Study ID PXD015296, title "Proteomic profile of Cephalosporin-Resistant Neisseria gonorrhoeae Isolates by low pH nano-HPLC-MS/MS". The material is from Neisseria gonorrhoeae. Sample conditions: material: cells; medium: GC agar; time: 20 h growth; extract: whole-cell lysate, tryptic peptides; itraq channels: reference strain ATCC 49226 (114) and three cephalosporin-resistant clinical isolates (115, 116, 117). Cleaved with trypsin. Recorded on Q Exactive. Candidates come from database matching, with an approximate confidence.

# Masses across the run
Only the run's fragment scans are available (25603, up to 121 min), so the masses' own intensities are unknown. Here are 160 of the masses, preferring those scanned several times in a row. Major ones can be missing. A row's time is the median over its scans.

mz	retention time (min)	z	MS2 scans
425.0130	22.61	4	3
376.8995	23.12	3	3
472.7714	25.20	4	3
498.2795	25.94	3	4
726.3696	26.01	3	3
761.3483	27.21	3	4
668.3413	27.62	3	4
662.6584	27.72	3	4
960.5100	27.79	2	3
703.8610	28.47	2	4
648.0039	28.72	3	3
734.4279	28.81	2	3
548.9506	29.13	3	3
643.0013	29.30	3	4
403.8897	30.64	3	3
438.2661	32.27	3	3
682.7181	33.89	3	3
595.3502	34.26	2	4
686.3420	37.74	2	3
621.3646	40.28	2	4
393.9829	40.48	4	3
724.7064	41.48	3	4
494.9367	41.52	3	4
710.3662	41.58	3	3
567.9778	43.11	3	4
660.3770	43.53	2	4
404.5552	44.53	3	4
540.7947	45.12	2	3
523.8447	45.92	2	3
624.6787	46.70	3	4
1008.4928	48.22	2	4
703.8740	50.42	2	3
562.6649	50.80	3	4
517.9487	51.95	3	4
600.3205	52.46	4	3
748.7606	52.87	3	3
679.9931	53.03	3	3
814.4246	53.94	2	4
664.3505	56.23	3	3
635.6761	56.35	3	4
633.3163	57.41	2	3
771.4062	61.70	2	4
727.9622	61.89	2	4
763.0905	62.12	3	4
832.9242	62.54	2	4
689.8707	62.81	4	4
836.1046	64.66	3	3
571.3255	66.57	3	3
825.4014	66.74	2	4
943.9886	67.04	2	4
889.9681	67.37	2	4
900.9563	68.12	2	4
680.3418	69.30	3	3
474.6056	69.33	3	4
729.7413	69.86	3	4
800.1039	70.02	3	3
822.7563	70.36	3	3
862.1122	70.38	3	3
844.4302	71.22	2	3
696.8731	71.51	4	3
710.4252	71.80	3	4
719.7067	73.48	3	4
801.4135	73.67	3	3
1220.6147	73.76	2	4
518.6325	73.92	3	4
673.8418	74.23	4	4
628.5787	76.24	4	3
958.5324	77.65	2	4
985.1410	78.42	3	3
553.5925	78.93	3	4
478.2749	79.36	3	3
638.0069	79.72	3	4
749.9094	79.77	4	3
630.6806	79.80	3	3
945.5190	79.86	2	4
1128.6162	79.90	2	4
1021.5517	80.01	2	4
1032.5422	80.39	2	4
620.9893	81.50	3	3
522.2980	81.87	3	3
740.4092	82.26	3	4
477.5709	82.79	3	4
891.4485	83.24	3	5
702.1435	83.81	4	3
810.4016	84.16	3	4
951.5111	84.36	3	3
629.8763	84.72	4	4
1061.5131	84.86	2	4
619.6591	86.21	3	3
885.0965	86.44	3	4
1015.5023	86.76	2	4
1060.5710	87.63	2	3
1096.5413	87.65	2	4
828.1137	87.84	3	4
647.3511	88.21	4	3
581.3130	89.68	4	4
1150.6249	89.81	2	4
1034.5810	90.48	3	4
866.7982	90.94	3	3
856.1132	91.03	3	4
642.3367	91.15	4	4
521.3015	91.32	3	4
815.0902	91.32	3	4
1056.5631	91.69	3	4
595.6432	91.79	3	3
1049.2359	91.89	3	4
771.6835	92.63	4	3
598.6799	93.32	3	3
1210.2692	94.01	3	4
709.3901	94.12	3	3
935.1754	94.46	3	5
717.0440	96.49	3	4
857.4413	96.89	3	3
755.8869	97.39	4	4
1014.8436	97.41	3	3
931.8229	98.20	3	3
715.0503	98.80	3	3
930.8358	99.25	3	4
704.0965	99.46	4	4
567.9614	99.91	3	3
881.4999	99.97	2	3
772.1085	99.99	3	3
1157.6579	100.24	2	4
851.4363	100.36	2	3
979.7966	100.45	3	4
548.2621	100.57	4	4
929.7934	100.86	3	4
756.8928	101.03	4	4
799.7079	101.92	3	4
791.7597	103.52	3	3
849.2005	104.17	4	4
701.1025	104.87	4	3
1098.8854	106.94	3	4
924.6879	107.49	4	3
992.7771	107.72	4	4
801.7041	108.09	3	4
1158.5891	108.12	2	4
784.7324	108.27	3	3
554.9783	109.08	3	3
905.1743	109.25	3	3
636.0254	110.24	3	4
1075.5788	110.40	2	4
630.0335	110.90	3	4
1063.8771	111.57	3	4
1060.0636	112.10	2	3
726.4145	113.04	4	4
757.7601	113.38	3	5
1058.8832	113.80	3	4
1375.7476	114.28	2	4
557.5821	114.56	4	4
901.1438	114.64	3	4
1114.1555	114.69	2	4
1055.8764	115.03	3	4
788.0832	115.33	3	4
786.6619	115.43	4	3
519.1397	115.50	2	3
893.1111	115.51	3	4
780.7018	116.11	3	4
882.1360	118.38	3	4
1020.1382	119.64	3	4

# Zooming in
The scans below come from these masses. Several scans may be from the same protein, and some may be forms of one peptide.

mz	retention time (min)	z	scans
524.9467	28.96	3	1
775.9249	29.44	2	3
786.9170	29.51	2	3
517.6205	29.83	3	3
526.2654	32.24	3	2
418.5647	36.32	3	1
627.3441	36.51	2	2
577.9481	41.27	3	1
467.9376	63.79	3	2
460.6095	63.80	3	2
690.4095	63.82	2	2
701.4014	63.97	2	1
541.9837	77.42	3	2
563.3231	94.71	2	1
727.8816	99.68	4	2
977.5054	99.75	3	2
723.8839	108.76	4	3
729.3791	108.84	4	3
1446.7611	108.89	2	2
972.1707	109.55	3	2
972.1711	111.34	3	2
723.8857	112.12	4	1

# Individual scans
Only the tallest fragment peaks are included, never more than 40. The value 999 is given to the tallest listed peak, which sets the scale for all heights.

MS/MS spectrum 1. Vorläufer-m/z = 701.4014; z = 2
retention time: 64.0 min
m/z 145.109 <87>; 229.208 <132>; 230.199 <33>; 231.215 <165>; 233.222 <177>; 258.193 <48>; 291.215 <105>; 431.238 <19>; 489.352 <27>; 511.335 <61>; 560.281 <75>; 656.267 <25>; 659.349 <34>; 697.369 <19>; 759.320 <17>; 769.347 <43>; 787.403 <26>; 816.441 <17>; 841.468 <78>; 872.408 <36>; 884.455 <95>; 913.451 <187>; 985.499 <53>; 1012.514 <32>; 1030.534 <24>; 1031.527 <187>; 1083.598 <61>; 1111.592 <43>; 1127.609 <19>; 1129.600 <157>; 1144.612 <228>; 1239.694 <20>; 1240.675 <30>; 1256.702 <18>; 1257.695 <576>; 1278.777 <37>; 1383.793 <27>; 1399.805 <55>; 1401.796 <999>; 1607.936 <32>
Fragment ions: 145.109 is intact tag; 230.199 is a1; 258.193 is b1; 291.215 is y1; 489.352 is y3; 884.455 is y7; 913.451 is b7; 1012.514 is b8; 1031.527 is y8; 1083.598 is a9; 1111.592 is b9; 1144.612 is y9; 1401.796 is parent
Hits: {"[+144.1021]-LLFGSNDVVK[+144.1021] plus a sodium ion in place of a proton (+21.982 Da), site not determined": "90%"}
Source protein: Probable ATP-binding protein YbiT (NGO_0764, Q5F8K8)

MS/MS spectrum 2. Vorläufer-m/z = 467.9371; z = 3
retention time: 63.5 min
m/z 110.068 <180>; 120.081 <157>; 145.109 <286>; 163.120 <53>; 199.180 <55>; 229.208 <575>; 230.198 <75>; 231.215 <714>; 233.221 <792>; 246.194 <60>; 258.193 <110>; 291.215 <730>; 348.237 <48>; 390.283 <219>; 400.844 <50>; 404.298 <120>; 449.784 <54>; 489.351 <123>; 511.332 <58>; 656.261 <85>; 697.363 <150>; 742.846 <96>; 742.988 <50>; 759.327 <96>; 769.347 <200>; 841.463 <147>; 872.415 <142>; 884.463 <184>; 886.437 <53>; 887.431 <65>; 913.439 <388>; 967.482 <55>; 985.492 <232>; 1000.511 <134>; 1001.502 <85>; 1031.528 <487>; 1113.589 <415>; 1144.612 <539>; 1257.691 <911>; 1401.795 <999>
The same neutral mass as scan 1, in a different charge state and at about the same time. Shared peaks include that scan's b1, y1, y3, y7, y8 and y9.
Fragment ions: 120.081 is immonium F; 145.109 is intact tag; 230.198 is a1; 258.193 is b1; 291.215 is y1; 390.283 is y2; 489.351 is y3; 884.463 is y7; 1031.528 is y8; 1144.612 is y9; 1401.795 is parent
Hits: {"[+144.1021]-LLFGSNDVVK[+144.1021] with a sodium ion in place of a proton (+21.982 Da) (unlocalised)": "90%"}
Source protein: Probable ATP-binding protein YbiT (NGO_0764, Q5F8K8)

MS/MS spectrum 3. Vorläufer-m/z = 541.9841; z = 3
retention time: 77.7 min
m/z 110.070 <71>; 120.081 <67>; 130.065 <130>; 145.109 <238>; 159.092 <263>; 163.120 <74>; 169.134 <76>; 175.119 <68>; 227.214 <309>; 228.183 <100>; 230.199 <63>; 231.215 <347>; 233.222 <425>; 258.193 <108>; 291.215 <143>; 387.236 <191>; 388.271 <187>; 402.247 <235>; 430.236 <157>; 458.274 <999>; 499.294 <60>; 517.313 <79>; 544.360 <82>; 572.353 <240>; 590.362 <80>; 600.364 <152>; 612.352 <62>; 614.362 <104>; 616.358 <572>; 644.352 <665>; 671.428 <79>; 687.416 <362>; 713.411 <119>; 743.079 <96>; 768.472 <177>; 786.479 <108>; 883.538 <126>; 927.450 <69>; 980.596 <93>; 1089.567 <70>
Fragment ions: 145.109 is intact tag; 159.092 is immonium W; 230.199 is a1; 258.193 is b1; 387.236 is b2; 388.271 is y2; 402.247 is EK[+144.1021] internal; 458.274 is b3; 499.294 is y3-H2O; 517.313 is y3; 572.353 is GLEK[+144.1021] internal; 616.358 is a4; 644.352 is b4; 687.416 is y5; 768.472 is y6-H2O; 786.479 is y6; 883.538 is y7; 980.596 is y8
Hits: {"[+144.1021]-LEAWPPVGLEK[+144.1021]P": "99%"}
Source protein: DNA-directed RNA polymerase subunit alpha (rpoA, Q5F5V2)

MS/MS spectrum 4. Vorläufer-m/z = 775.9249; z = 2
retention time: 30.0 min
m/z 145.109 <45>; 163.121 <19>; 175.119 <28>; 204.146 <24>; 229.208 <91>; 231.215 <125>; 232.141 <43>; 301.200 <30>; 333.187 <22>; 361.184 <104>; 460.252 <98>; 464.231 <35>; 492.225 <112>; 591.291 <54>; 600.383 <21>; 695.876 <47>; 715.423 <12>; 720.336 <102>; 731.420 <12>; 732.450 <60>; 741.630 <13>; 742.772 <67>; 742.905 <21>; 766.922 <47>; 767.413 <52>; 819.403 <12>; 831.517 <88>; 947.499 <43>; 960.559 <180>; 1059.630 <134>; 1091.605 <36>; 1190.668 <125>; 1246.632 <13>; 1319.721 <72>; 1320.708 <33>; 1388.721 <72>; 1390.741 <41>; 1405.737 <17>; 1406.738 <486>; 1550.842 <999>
Fragment ions: 145.109 is intact tag; 175.119 is y1; 204.146 is a1; 232.141 is b1; 333.187 is a2; 361.184 is b2; 460.252 is y4; 464.231 is a3; 492.225 is b3; 591.291 is b4; 600.383 is VEVK[+144.1021] internal; 715.423 is y5-NH3; 720.336 is b5; 732.450 is y5; 766.922 is parent-H2O++; 767.413 is parent-NH3++; 819.403 is b6; 831.517 is y6; 960.559 is y7; 1059.630 is y8; 1091.605 is b7; 1190.668 is y9; 1319.721 is y10; 1550.842 is parent
Hits: {"[+144.1021]-SEMVEVK[+144.1021]PSTR": "99%"}
Source protein: Probable ATP-binding protein YbiT (NGO_0764, Q5F8K8)

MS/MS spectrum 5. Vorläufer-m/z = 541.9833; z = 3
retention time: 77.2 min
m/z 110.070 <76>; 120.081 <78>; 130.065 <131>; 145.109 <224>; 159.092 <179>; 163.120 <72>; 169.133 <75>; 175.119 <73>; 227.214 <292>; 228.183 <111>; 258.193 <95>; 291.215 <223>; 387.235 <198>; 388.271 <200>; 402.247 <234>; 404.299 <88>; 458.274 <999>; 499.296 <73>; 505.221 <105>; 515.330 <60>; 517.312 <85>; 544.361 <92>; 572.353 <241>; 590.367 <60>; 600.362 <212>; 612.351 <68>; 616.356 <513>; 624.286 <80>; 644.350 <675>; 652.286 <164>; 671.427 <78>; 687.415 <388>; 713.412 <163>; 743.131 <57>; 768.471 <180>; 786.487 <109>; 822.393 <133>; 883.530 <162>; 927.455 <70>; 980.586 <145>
The same precursor as scan 3. Recurring here: scan 3's b3, b4, y2, y3, y5, y6, y7 and y8.
Fragment ions: 145.109 is intact tag; 159.092 is immonium W; 258.193 is b1; 387.235 is b2; 388.271 is y2; 402.247 is EK[+144.1021] internal; 458.274 is b3; 499.296 is y3-H2O; 515.330 is LEK[+144.1021] internal; 517.312 is y3; 572.353 is GLEK[+144.1021] internal; 616.356 is a4; 644.350 is b4; 687.415 is y5; 768.471 is y6-H2O; 786.487 is y6; 883.530 is y7; 980.586 is y8
Hits: {"[+144.1021]-LEAWPPVGLEK[+144.1021]P": "99%"}
Source protein: DNA-directed RNA polymerase subunit alpha (rpoA, Q5F5V2)

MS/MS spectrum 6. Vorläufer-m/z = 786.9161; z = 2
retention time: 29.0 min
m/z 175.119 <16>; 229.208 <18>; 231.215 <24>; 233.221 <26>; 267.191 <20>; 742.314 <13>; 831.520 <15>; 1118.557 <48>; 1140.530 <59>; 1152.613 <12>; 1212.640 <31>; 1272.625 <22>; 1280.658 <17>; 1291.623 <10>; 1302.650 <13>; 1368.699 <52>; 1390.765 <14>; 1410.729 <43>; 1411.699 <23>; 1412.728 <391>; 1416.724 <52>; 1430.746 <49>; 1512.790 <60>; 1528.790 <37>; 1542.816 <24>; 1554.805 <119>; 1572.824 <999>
Fragment ions: 175.119 is y1; 742.314 is b5; 831.520 is y6; 1212.640 is y9; 1280.658 is b9-NH3; 1572.824 is parent
Hits: {"[+144.1021]-SEMVEVK[+144.1021]PSTR with a sodium ion in place of a proton (+21.982 Da) (unlocalised)": "40%"}
Source protein: Probable ATP-binding protein YbiT (NGO_0764, Q5F8K8), if the peptide is right

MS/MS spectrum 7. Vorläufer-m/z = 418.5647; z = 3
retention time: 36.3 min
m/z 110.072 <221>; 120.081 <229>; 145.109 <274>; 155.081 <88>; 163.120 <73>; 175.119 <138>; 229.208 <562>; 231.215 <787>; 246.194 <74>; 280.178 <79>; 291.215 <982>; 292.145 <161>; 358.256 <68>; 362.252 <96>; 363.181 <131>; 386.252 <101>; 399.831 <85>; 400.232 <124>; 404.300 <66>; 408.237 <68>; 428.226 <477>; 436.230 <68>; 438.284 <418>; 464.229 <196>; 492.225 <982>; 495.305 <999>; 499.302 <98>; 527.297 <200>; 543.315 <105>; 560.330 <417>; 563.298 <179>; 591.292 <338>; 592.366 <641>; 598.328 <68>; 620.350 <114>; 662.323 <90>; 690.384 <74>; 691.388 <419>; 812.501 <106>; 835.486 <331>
Fragment ions: 120.081 is immonium F; 145.109 is intact tag; 155.081 is PG internal; 291.215 is y1; 292.145 is b1; 363.181 is b2; 428.226 is b3-CH4SO; 438.284 is y2; 464.229 is a3; 492.225 is b3; 495.305 is y3; 527.297 is b4-CH4SO; 563.298 is a4; 591.292 is b4; 598.328 is b5-CH4SO
Hits: {"[+144.1021]-M[+15.9949]AEVAPGFK[+144.1021]": "99%"}
Source protein: Probable ATP-binding protein YbiT (NGO_0764, Q5F8K8)

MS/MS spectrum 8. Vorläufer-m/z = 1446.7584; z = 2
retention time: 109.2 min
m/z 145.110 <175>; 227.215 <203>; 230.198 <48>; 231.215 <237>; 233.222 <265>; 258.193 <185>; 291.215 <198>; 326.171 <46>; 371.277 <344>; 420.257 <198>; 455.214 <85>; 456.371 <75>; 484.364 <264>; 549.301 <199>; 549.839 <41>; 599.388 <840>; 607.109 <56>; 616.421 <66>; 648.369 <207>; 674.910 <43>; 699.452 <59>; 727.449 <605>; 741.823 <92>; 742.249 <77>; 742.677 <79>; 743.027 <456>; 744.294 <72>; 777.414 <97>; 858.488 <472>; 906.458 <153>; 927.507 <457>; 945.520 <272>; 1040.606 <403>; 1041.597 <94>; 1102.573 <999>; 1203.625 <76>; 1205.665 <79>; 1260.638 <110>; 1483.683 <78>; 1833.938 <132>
Fragment ions: 145.110 is intact tag; 230.198 is a1; 258.193 is b1; 291.215 is y1; 326.171 is PVE internal; 371.277 is b2; 420.257 is y2; 455.214 is PVEE internal; 456.371 is a3; 484.364 is b3; 549.301 is y3; 599.388 is b4; 648.369 is y4; 699.452 is a5; 727.449 is b5; 777.414 is y5; 858.488 is b6; 906.458 is y6; 927.507 is b7-H2O; 945.520 is b7; 1040.606 is b8-H2O; 1102.573 is y8; 1203.625 is y9; 1205.665 is b9; 1260.638 is y10
Hits: {"[+144.1021]-ILIDQMSIFADLQGTPVEEVEEK[+144.1021]": "99%"}
Source protein: DNA-directed RNA polymerase subunit alpha (rpoA, Q5F5V2)

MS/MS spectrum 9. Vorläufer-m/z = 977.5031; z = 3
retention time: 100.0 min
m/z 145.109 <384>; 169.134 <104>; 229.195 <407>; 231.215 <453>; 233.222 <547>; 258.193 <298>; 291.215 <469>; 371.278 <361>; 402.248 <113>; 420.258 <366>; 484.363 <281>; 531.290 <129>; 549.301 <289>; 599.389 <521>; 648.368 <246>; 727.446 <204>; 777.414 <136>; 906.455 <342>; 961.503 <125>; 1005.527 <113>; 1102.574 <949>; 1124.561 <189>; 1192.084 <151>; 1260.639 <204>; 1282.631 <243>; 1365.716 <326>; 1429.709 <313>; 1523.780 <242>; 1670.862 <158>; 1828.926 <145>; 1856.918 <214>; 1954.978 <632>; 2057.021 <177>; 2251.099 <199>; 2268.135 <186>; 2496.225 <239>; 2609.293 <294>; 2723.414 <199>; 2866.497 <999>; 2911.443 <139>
Compared with scan 8, the neutral mass is about 37.99 Da heavier. Shared peaks include scan 8's y1, y2, y3, y4, y5, y6, y8 and y10.
Fragment ions: 145.109 is intact tag; 258.193 is b1; 291.215 is y1; 371.278 is b2; 402.248 is y2-H2O; 420.258 is y2; 484.363 is b3; 531.290 is y3-H2O; 549.301 is y3; 599.389 is b4; 648.368 is y4; 727.446 is b5; 777.414 is y5; 906.455 is y6; 1005.527 is y7; 1102.574 is y8; 1260.639 is y10; 1365.716 is b11-CH4SO; 1429.709 is b11; 1670.862 is b13; 1828.926 is b15; 1856.918 is y15; 2057.021 is y17; 2496.225 is y21-CH4SO
Hits: {"[+144.1021]-ILIDQM[+15.9949]SIFADLQGTPVEEVEEK[+144.1021] and a sodium ion in place of a proton (+21.982 Da), position not fixed by the fragments": "90%"}
Source protein: DNA-directed RNA polymerase subunit alpha (rpoA, Q5F5V2)

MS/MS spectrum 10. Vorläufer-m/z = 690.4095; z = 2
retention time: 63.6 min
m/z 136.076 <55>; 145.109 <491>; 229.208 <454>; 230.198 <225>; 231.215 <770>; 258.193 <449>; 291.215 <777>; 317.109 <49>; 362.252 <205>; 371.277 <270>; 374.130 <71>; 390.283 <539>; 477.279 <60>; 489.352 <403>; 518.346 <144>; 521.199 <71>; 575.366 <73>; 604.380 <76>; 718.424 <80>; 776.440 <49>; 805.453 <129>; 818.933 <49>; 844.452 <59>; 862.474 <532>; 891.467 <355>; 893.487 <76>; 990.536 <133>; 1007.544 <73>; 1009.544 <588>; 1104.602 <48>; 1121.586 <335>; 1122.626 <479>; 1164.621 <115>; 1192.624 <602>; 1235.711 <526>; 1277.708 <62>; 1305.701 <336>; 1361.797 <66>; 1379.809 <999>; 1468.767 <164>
Against scan 1, this peptide measures about 21.98 Da lighter. Recurring here: that scan's b1, y1 and y3. Shifted by that mass: scan 1's b7 to 891.467, b8 to 990.536, y7 to 862.474, y8 to 1009.544, y9 to 1122.626.
Fragment ions: 145.109 is intact tag; 230.198 is a1; 258.193 is b1; 291.215 is y1; 317.109 is SND internal; 371.277 is b2; 374.130 is GSND internal; 390.283 is y2; 489.352 is y3; 518.346 is b3; 575.366 is b4; 604.380 is y4; 718.424 is y5; 776.440 is b6; 805.453 is y6; 862.474 is y7; 891.467 is b7; 990.536 is b8; 1009.544 is y8; 1122.626 is y9; 1379.809 is parent
Hits: {"[+144.1021]-LLFGSNDVVK[+144.1021]": "99%"}
Source protein: Probable ATP-binding protein YbiT (NGO_0764, Q5F8K8)

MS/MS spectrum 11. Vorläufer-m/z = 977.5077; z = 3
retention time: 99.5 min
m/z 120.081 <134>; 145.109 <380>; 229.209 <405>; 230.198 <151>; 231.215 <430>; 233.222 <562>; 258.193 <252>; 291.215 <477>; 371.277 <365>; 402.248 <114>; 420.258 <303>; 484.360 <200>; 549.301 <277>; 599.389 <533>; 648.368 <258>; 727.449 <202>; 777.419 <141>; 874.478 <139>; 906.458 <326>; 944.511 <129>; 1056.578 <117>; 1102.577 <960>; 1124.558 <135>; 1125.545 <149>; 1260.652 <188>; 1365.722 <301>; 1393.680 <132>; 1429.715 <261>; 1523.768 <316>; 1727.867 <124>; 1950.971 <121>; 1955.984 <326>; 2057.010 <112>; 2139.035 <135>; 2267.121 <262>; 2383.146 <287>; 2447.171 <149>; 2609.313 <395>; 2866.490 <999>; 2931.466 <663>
Same precursor as scan 9. Shared peaks include that scan's y2, y3, y4, y5, y6, y8, y10 and y17.
Fragment ions: 120.081 is immonium F; 145.109 is intact tag; 230.198 is a1; 258.193 is b1; 291.215 is y1; 371.277 is b2; 402.248 is y2-H2O; 420.258 is y2; 484.360 is b3; 549.301 is y3; 599.389 is b4; 648.368 is y4; 727.449 is b5; 777.419 is y5; 874.478 is b6; 906.458 is y6; 1056.578 is b8-H2O; 1102.577 is y8; 1260.652 is y10; 1365.722 is b11-CH4SO; 1429.715 is b11; 1727.867 is b14; 2057.010 is y17; 2383.146 is y20-CH4SO; 2609.313 is y22-CH4SO
Hits: {"[+144.1021]-ILIDQM[+15.9949]SIFADLQGTPVEEVEEK[+144.1021] and a sodium ion in place of a proton (+21.982 Da), position not fixed by the fragments": "90%"}
Source protein: DNA-directed RNA polymerase subunit alpha (rpoA, Q5F5V2)

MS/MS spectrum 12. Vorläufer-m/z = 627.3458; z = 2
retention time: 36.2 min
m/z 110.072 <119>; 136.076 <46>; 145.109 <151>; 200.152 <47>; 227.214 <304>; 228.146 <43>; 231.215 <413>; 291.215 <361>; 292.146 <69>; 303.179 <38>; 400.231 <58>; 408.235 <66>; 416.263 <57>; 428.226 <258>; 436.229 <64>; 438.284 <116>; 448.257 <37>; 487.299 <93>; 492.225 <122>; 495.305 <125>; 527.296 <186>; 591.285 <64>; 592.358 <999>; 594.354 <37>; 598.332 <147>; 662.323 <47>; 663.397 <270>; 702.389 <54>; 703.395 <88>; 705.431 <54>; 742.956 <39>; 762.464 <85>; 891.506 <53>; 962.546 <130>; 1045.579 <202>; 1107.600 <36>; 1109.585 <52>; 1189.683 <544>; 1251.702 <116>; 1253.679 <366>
Same neutral mass as scan 7, at another charge and at about the same time. Recurring here: scan 7's b1, b3, y1, y2 and y3.
Fragment ions: 145.109 is intact tag; 291.215 is y1; 292.146 is b1; 428.226 is b3-CH4SO; 438.284 is y2; 492.225 is b3; 495.305 is y3; 527.296 is b4-CH4SO; 592.358 is y4; 598.332 is b5-CH4SO; 663.397 is y5; 762.464 is y6; 891.506 is y7; 962.546 is y8; 1253.679 is parent
Hits: {"[+144.1021]-M[+15.9949]AEVAPGFK[+144.1021]": "99%"}
Source protein: Probable ATP-binding protein YbiT (NGO_0764, Q5F8K8)

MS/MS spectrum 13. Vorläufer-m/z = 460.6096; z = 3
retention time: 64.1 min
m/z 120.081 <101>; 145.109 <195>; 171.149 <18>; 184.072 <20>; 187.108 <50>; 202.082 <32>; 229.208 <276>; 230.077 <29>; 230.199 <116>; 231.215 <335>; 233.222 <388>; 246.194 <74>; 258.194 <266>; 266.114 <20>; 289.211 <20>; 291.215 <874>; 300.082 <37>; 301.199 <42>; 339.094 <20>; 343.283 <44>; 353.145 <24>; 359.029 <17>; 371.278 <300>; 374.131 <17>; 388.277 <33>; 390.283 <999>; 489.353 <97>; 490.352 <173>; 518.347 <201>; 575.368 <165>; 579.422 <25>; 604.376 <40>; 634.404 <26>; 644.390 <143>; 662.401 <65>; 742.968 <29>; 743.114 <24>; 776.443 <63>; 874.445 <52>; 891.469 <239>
Same neutral mass as scan 10, at another charge and at about the same time. The peaks in common include that scan's b3, b4, b6, b7, y1, y2, y3 and y4.
Fragment ions: 120.081 is immonium F; 145.109 is intact tag; 184.072 is SN-H2O internal; 202.082 is SN internal; 230.077 is ND internal; 230.199 is a1; 258.194 is b1; 291.215 is y1; 343.283 is a2; 371.278 is b2; 374.131 is GSND internal; 390.283 is y2; 489.353 is y3; 490.352 is a3; 518.347 is b3; 575.368 is b4; 604.376 is y4; 634.404 is a5; 644.390 is b5-H2O; 662.401 is b5; 776.443 is b6; 874.445 is b7-NH3; 891.469 is b7
Hits: {"[+144.1021]-LLFGSNDVVK[+144.1021]": "99%"}
Source protein: Probable ATP-binding protein YbiT (NGO_0764, Q5F8K8)

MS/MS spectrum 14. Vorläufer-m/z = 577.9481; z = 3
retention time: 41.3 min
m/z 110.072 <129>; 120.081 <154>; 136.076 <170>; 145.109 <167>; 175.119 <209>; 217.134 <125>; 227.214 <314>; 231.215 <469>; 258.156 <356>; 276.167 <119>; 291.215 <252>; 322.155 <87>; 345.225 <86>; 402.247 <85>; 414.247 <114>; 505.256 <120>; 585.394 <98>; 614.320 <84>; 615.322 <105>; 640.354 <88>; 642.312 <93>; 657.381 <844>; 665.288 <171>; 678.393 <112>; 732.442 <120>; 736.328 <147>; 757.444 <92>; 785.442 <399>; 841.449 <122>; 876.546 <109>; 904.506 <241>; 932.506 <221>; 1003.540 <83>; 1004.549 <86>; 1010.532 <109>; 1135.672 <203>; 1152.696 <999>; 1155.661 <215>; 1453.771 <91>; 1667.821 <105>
Fragment ions: 120.081 is immonium F; 136.076 is immonium Y; 145.109 is intact tag; 175.119 is y1; 258.156 is y2-CH4SO; 322.155 is y2; 640.354 is b4-NH3; 657.381 is b4; 665.288 is y5-CH4SO; 736.328 is y6-CH4SO; 757.444 is a5; 785.442 is b5; 932.506 is b6; 1003.540 is b7; 1004.549 is b7 13C
Hits: {"[+144.1021]-LRQDQFAYEDM[+15.9949]R": "99%"}
Source protein: Probable ATP-binding protein YbiT (NGO_0764, Q5F8K8)

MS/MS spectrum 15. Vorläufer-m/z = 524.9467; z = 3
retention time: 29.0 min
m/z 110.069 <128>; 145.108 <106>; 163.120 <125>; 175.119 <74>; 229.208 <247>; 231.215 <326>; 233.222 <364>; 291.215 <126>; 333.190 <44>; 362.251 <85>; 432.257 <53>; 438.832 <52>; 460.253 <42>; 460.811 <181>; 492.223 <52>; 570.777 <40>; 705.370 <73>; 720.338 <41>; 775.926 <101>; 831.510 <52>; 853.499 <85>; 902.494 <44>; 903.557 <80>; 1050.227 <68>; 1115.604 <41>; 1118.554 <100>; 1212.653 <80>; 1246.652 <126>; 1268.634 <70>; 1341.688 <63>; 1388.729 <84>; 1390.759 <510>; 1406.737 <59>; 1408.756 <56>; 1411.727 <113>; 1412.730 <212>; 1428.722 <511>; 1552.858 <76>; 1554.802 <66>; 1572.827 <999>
Fragment ions: 145.108 is intact tag; 175.119 is y1; 333.190 is a2; 460.253 is y4; 492.223 is b3; 831.510 is y6; 1212.653 is y9; 1341.688 is y10; 1572.827 is parent
Hits: {"[+144.1021]-SEMVEVK[+144.1021]PSTR with a sodium ion in place of a proton (+21.982 Da) (unlocalised)": "40%"}
Source protein: Probable ATP-binding protein YbiT (NGO_0764, Q5F8K8), if the peptide is right

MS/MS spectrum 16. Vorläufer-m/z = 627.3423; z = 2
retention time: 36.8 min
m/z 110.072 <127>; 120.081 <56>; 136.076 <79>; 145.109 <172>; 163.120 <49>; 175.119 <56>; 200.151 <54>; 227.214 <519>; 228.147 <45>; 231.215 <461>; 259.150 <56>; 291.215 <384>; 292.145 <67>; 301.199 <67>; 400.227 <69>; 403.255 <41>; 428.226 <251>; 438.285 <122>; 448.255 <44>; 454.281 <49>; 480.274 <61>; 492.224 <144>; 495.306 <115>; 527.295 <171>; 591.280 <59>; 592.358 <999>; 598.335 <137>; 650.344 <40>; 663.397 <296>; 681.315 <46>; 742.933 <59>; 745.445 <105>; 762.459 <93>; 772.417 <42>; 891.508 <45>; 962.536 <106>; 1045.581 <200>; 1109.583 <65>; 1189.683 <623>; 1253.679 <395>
The same neutral mass as scan 7, in a different charge state and at about the same time. Shared peaks include scan 7's b1, b3, y1, y2 and y3.
Fragment ions: 120.081 is immonium F; 145.109 is intact tag; 291.215 is y1; 292.145 is b1; 428.226 is b3-CH4SO; 438.285 is y2; 492.224 is b3; 495.306 is y3; 527.295 is b4-CH4SO; 592.358 is y4; 598.335 is b5-CH4SO; 663.397 is y5; 745.445 is y6-NH3; 762.459 is y6; 891.508 is y7; 962.536 is y8; 1253.679 is parent
Hits: {"[+144.1021]-M[+15.9949]AEVAPGFK[+144.1021]": "99%"}
Source protein: Probable ATP-binding protein YbiT (NGO_0764, Q5F8K8)

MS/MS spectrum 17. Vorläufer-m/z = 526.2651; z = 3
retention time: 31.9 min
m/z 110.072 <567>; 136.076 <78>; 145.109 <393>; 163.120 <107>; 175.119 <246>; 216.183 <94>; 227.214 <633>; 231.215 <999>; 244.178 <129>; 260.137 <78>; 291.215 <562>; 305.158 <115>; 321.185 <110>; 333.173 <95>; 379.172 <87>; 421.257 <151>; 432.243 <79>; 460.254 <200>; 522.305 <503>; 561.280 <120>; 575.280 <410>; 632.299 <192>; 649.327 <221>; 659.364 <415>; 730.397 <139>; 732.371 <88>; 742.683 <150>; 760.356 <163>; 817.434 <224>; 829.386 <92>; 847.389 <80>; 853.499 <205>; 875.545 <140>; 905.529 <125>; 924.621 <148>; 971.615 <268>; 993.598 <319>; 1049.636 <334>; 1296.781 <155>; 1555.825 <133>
Fragment ions: 110.072 is immonium H; 145.109 is intact tag; 175.119 is y1; 216.183 is a1; 244.178 is b1; 305.158 is y2-NH3; 421.257 is y3; 460.254 is b3; 522.305 is y4; 575.280 is b4; 632.299 is b5; 659.364 is y5; 730.397 is y6; 760.356 is b6; 817.434 is y7; 829.386 is b7-H2O; 847.389 is b7
Hits: {"[+144.1021]-VSEDGQSAHTVFR": "99%"}
Source protein: Pseudouridine synthase (rluC, A0A4T9URH9)

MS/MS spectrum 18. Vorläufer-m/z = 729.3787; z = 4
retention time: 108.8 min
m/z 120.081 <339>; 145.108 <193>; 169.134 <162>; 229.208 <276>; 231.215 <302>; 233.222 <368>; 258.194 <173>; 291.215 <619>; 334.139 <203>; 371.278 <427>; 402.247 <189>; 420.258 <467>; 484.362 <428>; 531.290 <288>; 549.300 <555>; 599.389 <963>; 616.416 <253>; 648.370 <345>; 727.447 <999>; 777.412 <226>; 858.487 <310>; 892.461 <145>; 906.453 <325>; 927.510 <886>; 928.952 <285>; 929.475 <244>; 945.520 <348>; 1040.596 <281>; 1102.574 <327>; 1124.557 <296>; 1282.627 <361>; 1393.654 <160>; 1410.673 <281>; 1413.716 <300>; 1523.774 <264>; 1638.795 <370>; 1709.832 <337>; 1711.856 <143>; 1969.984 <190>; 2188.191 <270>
Fragment ions: no ion series assigned
Hits: unidentified

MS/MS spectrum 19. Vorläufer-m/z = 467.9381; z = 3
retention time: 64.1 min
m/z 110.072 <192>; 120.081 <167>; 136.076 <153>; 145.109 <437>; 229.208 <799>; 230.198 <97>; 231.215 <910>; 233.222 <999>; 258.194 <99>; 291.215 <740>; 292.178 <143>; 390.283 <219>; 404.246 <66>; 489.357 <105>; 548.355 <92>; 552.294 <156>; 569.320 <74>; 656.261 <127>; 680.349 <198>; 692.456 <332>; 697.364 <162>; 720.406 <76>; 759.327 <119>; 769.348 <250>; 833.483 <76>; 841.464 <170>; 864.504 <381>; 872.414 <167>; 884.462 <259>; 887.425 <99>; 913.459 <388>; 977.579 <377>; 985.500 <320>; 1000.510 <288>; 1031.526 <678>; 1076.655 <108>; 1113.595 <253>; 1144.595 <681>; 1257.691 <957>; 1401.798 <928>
Same precursor as scan 2. The peaks in common include that scan's b1, y1, y2, y3, y7, y8 and y9.
Fragment ions: 120.081 is immonium F; 145.109 is intact tag; 230.198 is a1; 258.194 is b1; 291.215 is y1; 390.283 is y2; 489.357 is y3; 884.462 is y7; 913.459 is b7; 1031.526 is y8; 1144.595 is y9; 1401.798 is parent
Hits: {"[+144.1021]-LLFGSNDVVK[+144.1021] with a sodium ion in place of a proton (+21.982 Da) (unlocalised)": "90%"}
Source protein: Probable ATP-binding protein YbiT (NGO_0764, Q5F8K8)

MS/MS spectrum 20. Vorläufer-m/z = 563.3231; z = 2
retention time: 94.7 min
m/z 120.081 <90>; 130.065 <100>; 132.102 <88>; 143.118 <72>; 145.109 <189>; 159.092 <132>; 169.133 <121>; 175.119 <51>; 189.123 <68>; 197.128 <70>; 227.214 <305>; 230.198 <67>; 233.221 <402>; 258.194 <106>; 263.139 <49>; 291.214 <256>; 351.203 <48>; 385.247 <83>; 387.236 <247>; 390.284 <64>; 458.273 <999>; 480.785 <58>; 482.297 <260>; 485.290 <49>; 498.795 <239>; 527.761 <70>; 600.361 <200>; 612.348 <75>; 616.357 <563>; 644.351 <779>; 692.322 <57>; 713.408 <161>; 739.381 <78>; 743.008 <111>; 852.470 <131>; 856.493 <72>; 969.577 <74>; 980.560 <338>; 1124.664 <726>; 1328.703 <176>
Against scan 5, the neutral mass is about 498.30 Da lighter. The peaks in common include that scan's b1, b2, b3 and b4. Moved by the same mass: scan 5's y5 to 189.123 (y2 here), y8 to 482.297 (y5 here).
Fragment ions: 132.102 is y1; 145.109 is intact tag; 159.092 is immonium W; 189.123 is y2; 230.198 is a1; 258.194 is b1; 351.203 is PPVG internal; 385.247 is y4; 387.236 is b2; 458.273 is b3; 482.297 is y5; 616.357 is a4; 644.351 is b4
Hits: {"[+144.1021]-LEAWPPVGL": "99%"}
Source protein: DNA-directed RNA polymerase subunit alpha (rpoA, Q5F5V2)

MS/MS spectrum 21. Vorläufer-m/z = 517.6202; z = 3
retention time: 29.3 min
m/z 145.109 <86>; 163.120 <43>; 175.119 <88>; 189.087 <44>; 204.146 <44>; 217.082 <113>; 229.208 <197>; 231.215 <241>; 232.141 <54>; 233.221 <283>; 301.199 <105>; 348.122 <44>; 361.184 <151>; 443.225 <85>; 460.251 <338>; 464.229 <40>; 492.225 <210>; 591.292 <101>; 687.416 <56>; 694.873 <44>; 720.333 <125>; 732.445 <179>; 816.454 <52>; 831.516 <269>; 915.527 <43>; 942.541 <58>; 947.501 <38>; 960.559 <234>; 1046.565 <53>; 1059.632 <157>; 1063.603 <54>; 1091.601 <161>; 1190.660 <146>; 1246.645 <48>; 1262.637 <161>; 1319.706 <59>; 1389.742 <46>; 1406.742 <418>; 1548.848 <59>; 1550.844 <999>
Same neutral mass as scan 4, at another charge. Shared peaks include that scan's y1, y4, y5, y6, y7, y8, y9 and y10.
Fragment ions: 145.109 is intact tag; 175.119 is y1; 189.087 is ST internal; 204.146 is a1; 232.141 is b1; 361.184 is b2; 443.225 is y4-NH3; 460.251 is y4; 464.229 is a3; 492.225 is b3; 591.292 is b4; 720.333 is b5; 732.445 is y5; 831.516 is y6; 942.541 is y7-H2O; 960.559 is y7; 1059.632 is y8; 1063.603 is a7; 1091.601 is b7; 1190.660 is y9; 1319.706 is y10; 1550.844 is parent
Hits: {"[+144.1021]-SEMVEVK[+144.1021]PSTR": "99%"}
Source protein: Probable ATP-binding protein YbiT (NGO_0764, Q5F8K8)

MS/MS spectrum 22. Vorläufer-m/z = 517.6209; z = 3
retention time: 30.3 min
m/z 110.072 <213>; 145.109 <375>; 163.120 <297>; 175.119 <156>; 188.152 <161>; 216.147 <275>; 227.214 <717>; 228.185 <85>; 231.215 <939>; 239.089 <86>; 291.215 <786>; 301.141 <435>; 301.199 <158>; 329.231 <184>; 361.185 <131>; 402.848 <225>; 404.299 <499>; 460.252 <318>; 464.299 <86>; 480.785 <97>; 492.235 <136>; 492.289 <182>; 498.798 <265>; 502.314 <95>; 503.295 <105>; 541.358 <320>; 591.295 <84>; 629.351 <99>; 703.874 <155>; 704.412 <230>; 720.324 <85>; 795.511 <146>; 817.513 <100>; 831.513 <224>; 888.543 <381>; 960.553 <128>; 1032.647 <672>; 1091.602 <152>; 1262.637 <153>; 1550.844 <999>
The same precursor as scan 21. Shared peaks include that scan's b2, b4, b5, b7, y1, y4, y6 and y7.
Fragment ions: 145.109 is intact tag; 175.119 is y1; 361.185 is b2; 460.252 is y4; 480.785 is y7++; 591.295 is b4; 629.351 is b9-H2O++; 720.324 is b5; 831.513 is y6; 960.553 is y7; 1091.602 is b7; 1550.844 is parent
Hits: {"[+144.1021]-SEMVEVK[+144.1021]PSTR": "90%"}
Source protein: Probable ATP-binding protein YbiT (NGO_0764, Q5F8K8)

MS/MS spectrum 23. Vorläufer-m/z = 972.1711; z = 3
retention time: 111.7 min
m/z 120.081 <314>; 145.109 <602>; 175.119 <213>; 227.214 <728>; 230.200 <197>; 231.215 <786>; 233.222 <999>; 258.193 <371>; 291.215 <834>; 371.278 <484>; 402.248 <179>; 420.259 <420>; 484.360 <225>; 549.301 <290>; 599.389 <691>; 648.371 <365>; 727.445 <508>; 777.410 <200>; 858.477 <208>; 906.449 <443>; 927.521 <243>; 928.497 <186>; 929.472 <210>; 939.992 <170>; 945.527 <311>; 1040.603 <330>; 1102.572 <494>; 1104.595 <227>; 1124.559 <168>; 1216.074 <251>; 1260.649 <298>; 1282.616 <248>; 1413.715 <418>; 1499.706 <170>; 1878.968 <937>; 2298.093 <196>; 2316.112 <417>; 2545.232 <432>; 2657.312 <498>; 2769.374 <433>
Compared with scan 9, this peptide measures about 16.00 Da lighter. Recurring here: that scan's y1, y2, y3, y4, y5, y6, y8 and y10. Shifted by that mass: scan 9's b11 to 1413.715.
Fragment ions: 120.081 is immonium F; 145.109 is intact tag; 230.200 is a1; 258.193 is b1; 291.215 is y1; 371.278 is b2; 402.248 is y2-H2O; 420.259 is y2; 484.360 is b3; 549.301 is y3; 599.389 is b4; 648.371 is y4; 727.445 is b5; 777.410 is y5; 858.477 is b6; 906.449 is y6; 928.497 is b7-NH3; 945.527 is b7; 1040.603 is b8-H2O; 1102.572 is y8; 1216.074 is y20++; 1260.649 is y10; 1413.715 is b11; 2298.093 is y19-H2O; 2316.112 is y19; 2657.312 is y22
Hits: {"[+144.1021]-ILIDQMSIFADLQGTPVEEVEEK[+144.1021], carrying a sodium ion in place of a proton (+21.982 Da) at an undetermined site": "90%"}
Source protein: DNA-directed RNA polymerase subunit alpha (rpoA, Q5F5V2)

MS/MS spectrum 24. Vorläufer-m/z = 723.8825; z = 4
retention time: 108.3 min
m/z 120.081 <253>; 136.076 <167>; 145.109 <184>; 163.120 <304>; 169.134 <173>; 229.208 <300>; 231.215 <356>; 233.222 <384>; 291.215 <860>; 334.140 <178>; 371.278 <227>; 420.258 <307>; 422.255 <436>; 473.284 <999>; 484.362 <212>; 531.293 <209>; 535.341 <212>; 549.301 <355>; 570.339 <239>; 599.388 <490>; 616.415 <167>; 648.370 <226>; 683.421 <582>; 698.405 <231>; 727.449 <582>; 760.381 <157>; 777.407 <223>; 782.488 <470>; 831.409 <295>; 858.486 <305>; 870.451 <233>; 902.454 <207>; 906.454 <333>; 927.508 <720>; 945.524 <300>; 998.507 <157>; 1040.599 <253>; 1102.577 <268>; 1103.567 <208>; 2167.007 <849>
The same neutral mass as scan 8, in a different charge state. Recurring here: scan 8's b7, y1, y2, y3, y4, y5, y6 and y8.
Fragment ions: 120.081 is immonium F; 145.109 is intact tag; 291.215 is y1; 334.140 is FAD internal; 371.278 is b2; 420.258 is y2; 484.362 is b3; 531.293 is y3-H2O; 549.301 is y3; 599.388 is b4; 648.370 is y4; 727.449 is b5; 760.381 is y5-NH3; 777.407 is y5; 858.486 is b6; 906.454 is y6; 927.508 is b7-H2O; 945.524 is b7; 1040.599 is b8-H2O; 1102.577 is y8
Hits: {"[+144.1021]-ILIDQMSIFADLQGTPVEEVEEK[+144.1021]": "99%"}
Source protein: DNA-directed RNA polymerase subunit alpha (rpoA, Q5F5V2)

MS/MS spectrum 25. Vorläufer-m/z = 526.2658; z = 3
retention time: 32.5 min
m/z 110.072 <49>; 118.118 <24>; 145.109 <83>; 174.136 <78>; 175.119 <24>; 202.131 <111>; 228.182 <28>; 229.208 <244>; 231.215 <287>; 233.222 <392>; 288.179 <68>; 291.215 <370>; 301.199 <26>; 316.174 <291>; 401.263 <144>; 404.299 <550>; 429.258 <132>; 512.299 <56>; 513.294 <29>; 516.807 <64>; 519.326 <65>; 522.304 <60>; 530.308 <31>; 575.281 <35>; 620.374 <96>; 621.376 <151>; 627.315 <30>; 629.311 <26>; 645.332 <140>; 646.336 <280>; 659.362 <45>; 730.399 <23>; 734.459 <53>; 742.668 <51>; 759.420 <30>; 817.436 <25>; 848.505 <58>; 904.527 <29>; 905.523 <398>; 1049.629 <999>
Same precursor as scan 17. Shared peaks include scan 17's b4, y1, y4, y5, y6 and y7.
Fragment ions: 110.072 is immonium H; 145.109 is intact tag; 175.119 is y1; 522.304 is y4; 575.281 is b4; 659.362 is y5; 730.399 is y6; 817.436 is y7
Hits: {"[+144.1021]-VSEDGQSAHTVFR": "90%"}
Source protein: Pseudouridine synthase (rluC, A0A4T9URH9)

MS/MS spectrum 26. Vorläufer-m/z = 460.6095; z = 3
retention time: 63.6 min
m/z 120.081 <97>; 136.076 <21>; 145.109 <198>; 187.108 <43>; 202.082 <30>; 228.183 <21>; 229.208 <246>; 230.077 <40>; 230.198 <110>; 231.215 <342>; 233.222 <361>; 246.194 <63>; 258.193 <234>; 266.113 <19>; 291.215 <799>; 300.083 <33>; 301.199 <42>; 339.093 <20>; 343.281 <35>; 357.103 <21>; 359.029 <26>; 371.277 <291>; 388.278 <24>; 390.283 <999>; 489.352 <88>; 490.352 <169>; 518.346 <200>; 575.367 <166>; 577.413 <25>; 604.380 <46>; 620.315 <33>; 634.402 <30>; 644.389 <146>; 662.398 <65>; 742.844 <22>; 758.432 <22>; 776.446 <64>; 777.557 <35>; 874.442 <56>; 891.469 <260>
The same precursor as scan 13. Shared peaks include that scan's b4, b5, b6, b7, y1, y2, y3 and y4.
Fragment ions: 120.081 is immonium F; 145.109 is intact tag; 202.082 is SN internal; 230.077 is ND internal; 230.198 is a1; 258.193 is b1; 291.215 is y1; 343.281 is a2; 371.277 is b2; 390.283 is y2; 489.352 is y3; 490.352 is a3; 518.346 is b3; 575.367 is b4; 604.380 is y4; 634.402 is a5; 644.389 is b5-H2O; 662.398 is b5; 758.432 is b6-H2O; 776.446 is b6; 874.442 is b7-NH3; 891.469 is b7
Hits: {"[+144.1021]-LLFGSNDVVK[+144.1021]": "99%"}
Source protein: Probable ATP-binding protein YbiT (NGO_0764, Q5F8K8)

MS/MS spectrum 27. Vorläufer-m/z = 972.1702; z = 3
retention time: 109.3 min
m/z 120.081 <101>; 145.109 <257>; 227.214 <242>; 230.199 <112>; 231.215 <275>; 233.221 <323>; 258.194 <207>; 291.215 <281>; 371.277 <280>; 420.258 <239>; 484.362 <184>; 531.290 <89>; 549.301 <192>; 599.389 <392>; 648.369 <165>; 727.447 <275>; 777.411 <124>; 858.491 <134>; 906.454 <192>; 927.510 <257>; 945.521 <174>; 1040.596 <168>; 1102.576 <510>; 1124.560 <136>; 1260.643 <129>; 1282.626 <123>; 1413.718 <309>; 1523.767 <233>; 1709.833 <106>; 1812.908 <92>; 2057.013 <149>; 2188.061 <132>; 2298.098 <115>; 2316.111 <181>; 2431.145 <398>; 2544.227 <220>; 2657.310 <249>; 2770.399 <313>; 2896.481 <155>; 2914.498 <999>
The same precursor as scan 23, but 2 min earlier. Shared peaks include scan 23's y3, y4, y5, y6, y8, y10, y19 and y22.
Fragment ions: 120.081 is immonium F; 145.109 is intact tag; 230.199 is a1; 258.194 is b1; 291.215 is y1; 371.277 is b2; 420.258 is y2; 484.362 is b3; 531.290 is y3-H2O; 549.301 is y3; 599.389 is b4; 648.369 is y4; 727.447 is b5; 777.411 is y5; 858.491 is b6; 906.454 is y6; 927.510 is b7-H2O; 945.521 is b7; 1040.596 is b8-H2O; 1102.576 is y8; 1260.643 is y10; 1413.718 is b11; 1709.833 is y14; 2057.013 is y17; 2188.061 is y18; 2298.098 is y19-H2O; 2316.111 is y19; 2431.145 is y20; 2544.227 is y21; 2657.310 is y22; 2914.498 is parent
Hits: {"[+144.1021]-ILIDQMSIFADLQGTPVEEVEEK[+144.1021] with a sodium ion in place of a proton (+21.982 Da); the site is not settled": "90%"}
Source protein: DNA-directed RNA polymerase subunit alpha (rpoA, Q5F5V2)

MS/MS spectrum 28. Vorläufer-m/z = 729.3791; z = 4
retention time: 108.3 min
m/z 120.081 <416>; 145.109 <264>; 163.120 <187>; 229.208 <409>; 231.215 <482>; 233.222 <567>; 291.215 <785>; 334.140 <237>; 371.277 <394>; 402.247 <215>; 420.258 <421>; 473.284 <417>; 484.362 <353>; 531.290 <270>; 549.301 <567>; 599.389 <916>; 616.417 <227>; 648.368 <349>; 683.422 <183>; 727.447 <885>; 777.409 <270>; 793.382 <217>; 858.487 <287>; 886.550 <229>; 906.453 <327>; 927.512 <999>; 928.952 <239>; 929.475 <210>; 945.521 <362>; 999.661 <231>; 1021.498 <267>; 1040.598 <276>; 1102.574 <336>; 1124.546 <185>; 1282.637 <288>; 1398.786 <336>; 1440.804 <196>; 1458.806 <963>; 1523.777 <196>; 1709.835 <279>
Fragment ions: no ion series assigned
Hits: not identified

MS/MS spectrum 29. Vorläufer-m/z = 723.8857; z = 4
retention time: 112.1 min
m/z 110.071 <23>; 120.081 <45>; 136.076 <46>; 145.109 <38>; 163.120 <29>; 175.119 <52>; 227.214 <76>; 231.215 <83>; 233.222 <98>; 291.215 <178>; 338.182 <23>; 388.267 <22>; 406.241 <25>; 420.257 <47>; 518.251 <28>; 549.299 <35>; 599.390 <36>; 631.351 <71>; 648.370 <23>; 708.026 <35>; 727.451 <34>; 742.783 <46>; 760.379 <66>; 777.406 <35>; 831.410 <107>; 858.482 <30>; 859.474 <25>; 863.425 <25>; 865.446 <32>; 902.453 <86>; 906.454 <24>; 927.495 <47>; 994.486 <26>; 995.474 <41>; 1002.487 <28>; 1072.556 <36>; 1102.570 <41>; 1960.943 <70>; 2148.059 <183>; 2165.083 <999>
The same neutral mass as scan 8, in a different charge state, but 3 min later. The peaks in common include scan 8's b6, y1, y2, y3, y4, y5, y6 and y8.
Fragment ions: 120.081 is immonium F; 145.109 is intact tag; 291.215 is y1; 420.257 is y2; 549.299 is y3; 599.390 is b4; 631.351 is y4-NH3; 648.370 is y4; 727.451 is b5; 760.379 is y5-NH3; 777.406 is y5; 858.482 is b6; 906.454 is y6; 1102.570 is y8; 2148.059 is y18-H2O
Hits: {"[+144.1021]-ILIDQMSIFADLQGTPVEEVEEK[+144.1021]": "90%"}
Source protein: DNA-directed RNA polymerase subunit alpha (rpoA, Q5F5V2)

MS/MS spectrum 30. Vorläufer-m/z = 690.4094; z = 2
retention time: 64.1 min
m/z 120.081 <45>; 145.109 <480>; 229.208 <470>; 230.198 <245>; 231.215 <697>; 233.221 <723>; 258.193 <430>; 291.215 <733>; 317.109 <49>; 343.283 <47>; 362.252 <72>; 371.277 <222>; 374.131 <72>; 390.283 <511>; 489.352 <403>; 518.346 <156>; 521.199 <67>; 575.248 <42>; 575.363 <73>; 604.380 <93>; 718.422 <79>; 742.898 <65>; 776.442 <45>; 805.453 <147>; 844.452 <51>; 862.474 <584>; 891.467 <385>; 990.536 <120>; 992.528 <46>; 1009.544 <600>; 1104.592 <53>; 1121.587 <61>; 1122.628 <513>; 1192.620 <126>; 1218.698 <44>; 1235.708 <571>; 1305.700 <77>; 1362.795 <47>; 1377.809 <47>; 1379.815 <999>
Same precursor as scan 10. Recurring here: scan 10's y2, y3, y4, y5, y6, y7, y8 and y9.
Fragment ions: 120.081 is immonium F; 145.109 is intact tag; 230.198 is a1; 258.193 is b1; 291.215 is y1; 317.109 is SND internal; 343.283 is a2; 371.277 is b2; 374.131 is GSND internal; 390.283 is y2; 489.352 is y3; 518.346 is b3; 575.363 is b4; 604.380 is y4; 718.422 is y5; 776.442 is b6; 805.453 is y6; 862.474 is y7; 891.467 is b7; 990.536 is b8; 1009.544 is y8; 1122.628 is y9; 1379.815 is parent
Hits: {"[+144.1021]-LLFGSNDVVK[+144.1021]": "99%"}
Source protein: Probable ATP-binding protein YbiT (NGO_0764, Q5F8K8)

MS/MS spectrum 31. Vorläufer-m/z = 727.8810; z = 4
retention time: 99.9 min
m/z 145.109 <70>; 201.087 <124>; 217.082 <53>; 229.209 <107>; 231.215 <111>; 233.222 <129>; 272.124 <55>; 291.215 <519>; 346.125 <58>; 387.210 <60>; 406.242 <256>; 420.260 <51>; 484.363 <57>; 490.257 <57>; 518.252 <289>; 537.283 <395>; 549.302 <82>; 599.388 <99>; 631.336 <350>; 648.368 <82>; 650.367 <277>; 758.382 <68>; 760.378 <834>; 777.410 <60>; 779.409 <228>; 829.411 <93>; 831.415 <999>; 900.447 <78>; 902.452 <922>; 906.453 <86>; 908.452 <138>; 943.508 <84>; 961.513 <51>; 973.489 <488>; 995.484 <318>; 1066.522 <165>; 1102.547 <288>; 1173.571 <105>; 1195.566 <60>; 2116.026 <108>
Relative to scan 29, the neutral mass is about 15.98 Da heavier. Shared peaks include scan 29's b4, y1, y2, y3, y4, y5 and y6.
Fragment ions: 145.109 is intact tag; 291.215 is y1; 420.260 is y2; 484.363 is b3; 549.302 is y3; 599.388 is b4; 631.336 is y4-NH3; 648.368 is y4; 760.378 is y5-NH3; 777.410 is y5; 906.453 is y6; 943.508 is b7-H2O; 961.513 is b7
Hits: {"[+144.1021]-ILIDQM[+15.9949]SIFADLQGTPVEEVEEK[+144.1021]": "90%"}
Source protein: DNA-directed RNA polymerase subunit alpha (rpoA, Q5F5V2)

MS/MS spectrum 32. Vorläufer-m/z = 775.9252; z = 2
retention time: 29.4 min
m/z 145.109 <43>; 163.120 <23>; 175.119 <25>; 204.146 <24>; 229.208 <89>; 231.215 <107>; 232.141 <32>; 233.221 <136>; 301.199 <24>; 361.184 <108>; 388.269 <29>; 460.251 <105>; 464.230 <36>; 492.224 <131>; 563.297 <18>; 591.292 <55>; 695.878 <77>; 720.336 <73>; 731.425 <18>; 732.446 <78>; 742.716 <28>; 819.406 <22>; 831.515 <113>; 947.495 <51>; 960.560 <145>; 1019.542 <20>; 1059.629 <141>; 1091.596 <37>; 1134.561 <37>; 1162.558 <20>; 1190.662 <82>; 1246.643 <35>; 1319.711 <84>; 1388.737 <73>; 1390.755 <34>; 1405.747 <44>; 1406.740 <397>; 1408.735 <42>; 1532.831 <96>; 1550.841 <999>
The same precursor as scan 4. The peaks in common include scan 4's y1, y4, y5, y6, y7, y8, y9 and y10.
Fragment ions: 145.109 is intact tag; 175.119 is y1; 204.146 is a1; 232.141 is b1; 361.184 is b2; 460.251 is y4; 464.230 is a3; 492.224 is b3; 563.297 is a4; 591.292 is b4; 720.336 is b5; 732.446 is y5; 819.406 is b6; 831.515 is y6; 960.560 is y7; 1059.629 is y8; 1091.596 is b7; 1190.662 is y9; 1319.711 is y10; 1550.841 is parent
Hits: {"[+144.1021]-SEMVEVK[+144.1021]PSTR": "99%"}
Source protein: Probable ATP-binding protein YbiT (NGO_0764, Q5F8K8)

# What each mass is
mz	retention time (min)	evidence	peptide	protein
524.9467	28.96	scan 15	[+144.1021]-SEMVEVK[+144.1021]PSTR plus a sodium ion in place of a proton (+21.982 Da), site not determined (only a guess)	Probable ATP-binding protein YbiT (Q5F8K8), if the peptide is right
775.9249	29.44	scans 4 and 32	[+144.1021]-SEMVEVK[+144.1021]PSTR	Probable ATP-binding protein YbiT (Q5F8K8)
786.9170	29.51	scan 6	[+144.1021]-SEMVEVK[+144.1021]PSTR with a sodium ion in place of a proton (+21.982 Da); the site is not settled (only a guess)	Probable ATP-binding protein YbiT (Q5F8K8), if the peptide is right
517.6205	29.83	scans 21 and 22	[+144.1021]-SEMVEVK[+144.1021]PSTR	Probable ATP-binding protein YbiT (Q5F8K8)
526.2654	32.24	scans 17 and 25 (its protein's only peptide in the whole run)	[+144.1021]-VSEDGQSAHTVFR	rluC (rests on one peptide)
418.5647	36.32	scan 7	[+144.1021]-M[+15.9949]AEVAPGFK[+144.1021]	Probable ATP-binding protein YbiT (Q5F8K8)
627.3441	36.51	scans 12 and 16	[+144.1021]-M[+15.9949]AEVAPGFK[+144.1021]	Probable ATP-binding protein YbiT (Q5F8K8)
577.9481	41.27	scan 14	[+144.1021]-LRQDQFAYEDM[+15.9949]R	Probable ATP-binding protein YbiT (Q5F8K8)
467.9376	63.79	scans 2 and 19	[+144.1021]-LLFGSNDVVK[+144.1021] and a sodium ion in place of a proton (+21.982 Da), position not fixed by the fragments	Probable ATP-binding protein YbiT (Q5F8K8)
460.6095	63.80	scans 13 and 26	[+144.1021]-LLFGSNDVVK[+144.1021]	Probable ATP-binding protein YbiT (Q5F8K8)
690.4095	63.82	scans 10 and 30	[+144.1021]-LLFGSNDVVK[+144.1021]	Probable ATP-binding protein YbiT (Q5F8K8)
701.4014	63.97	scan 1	[+144.1021]-LLFGSNDVVK[+144.1021] with a sodium ion in place of a proton (+21.982 Da); the site is not settled	Probable ATP-binding protein YbiT (Q5F8K8)
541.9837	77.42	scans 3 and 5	[+144.1021]-LEAWPPVGLEK[+144.1021]P	rpoA
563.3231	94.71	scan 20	[+144.1021]-LEAWPPVGL	rpoA
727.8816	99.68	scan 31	[+144.1021]-ILIDQM[+15.9949]SIFADLQGTPVEEVEEK[+144.1021]	rpoA
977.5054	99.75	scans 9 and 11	[+144.1021]-ILIDQM[+15.9949]SIFADLQGTPVEEVEEK[+144.1021] plus a sodium ion in place of a proton (+21.982 Da), site not determined	rpoA
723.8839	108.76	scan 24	[+144.1021]-ILIDQMSIFADLQGTPVEEVEEK[+144.1021]	rpoA
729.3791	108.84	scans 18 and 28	unknown	-
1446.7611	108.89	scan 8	[+144.1021]-ILIDQMSIFADLQGTPVEEVEEK[+144.1021]	rpoA
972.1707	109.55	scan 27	[+144.1021]-ILIDQMSIFADLQGTPVEEVEEK[+144.1021] with a sodium ion in place of a proton (+21.982 Da); the site is not settled	rpoA
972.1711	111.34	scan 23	[+144.1021]-ILIDQMSIFADLQGTPVEEVEEK[+144.1021], carrying a sodium ion in place of a proton (+21.982 Da) at an undetermined site	rpoA
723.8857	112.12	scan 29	[+144.1021]-ILIDQMSIFADLQGTPVEEVEEK[+144.1021]	rpoA

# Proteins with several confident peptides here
- Scans 1, 2, 4, 7, 10, 12, 13, 14, 16, 19, 21, 22, 26, 30 and 32: 4 peptides of Probable ATP-binding protein YbiT (NGO_0764, Q5F8K8). These scans cover residues 69-80, 153-161, 294-304 and 436-445 of its 542 residues. Scans 6 and 15 may belong here too.
- Scans 3, 5, 8, 9, 11, 20, 23, 24, 27, 29 and 31: 3 peptides of DNA-directed RNA polymerase subunit alpha (rpoA, Q5F5V2). These scans cover residues 222-244 and 317-328 of its 328 residues.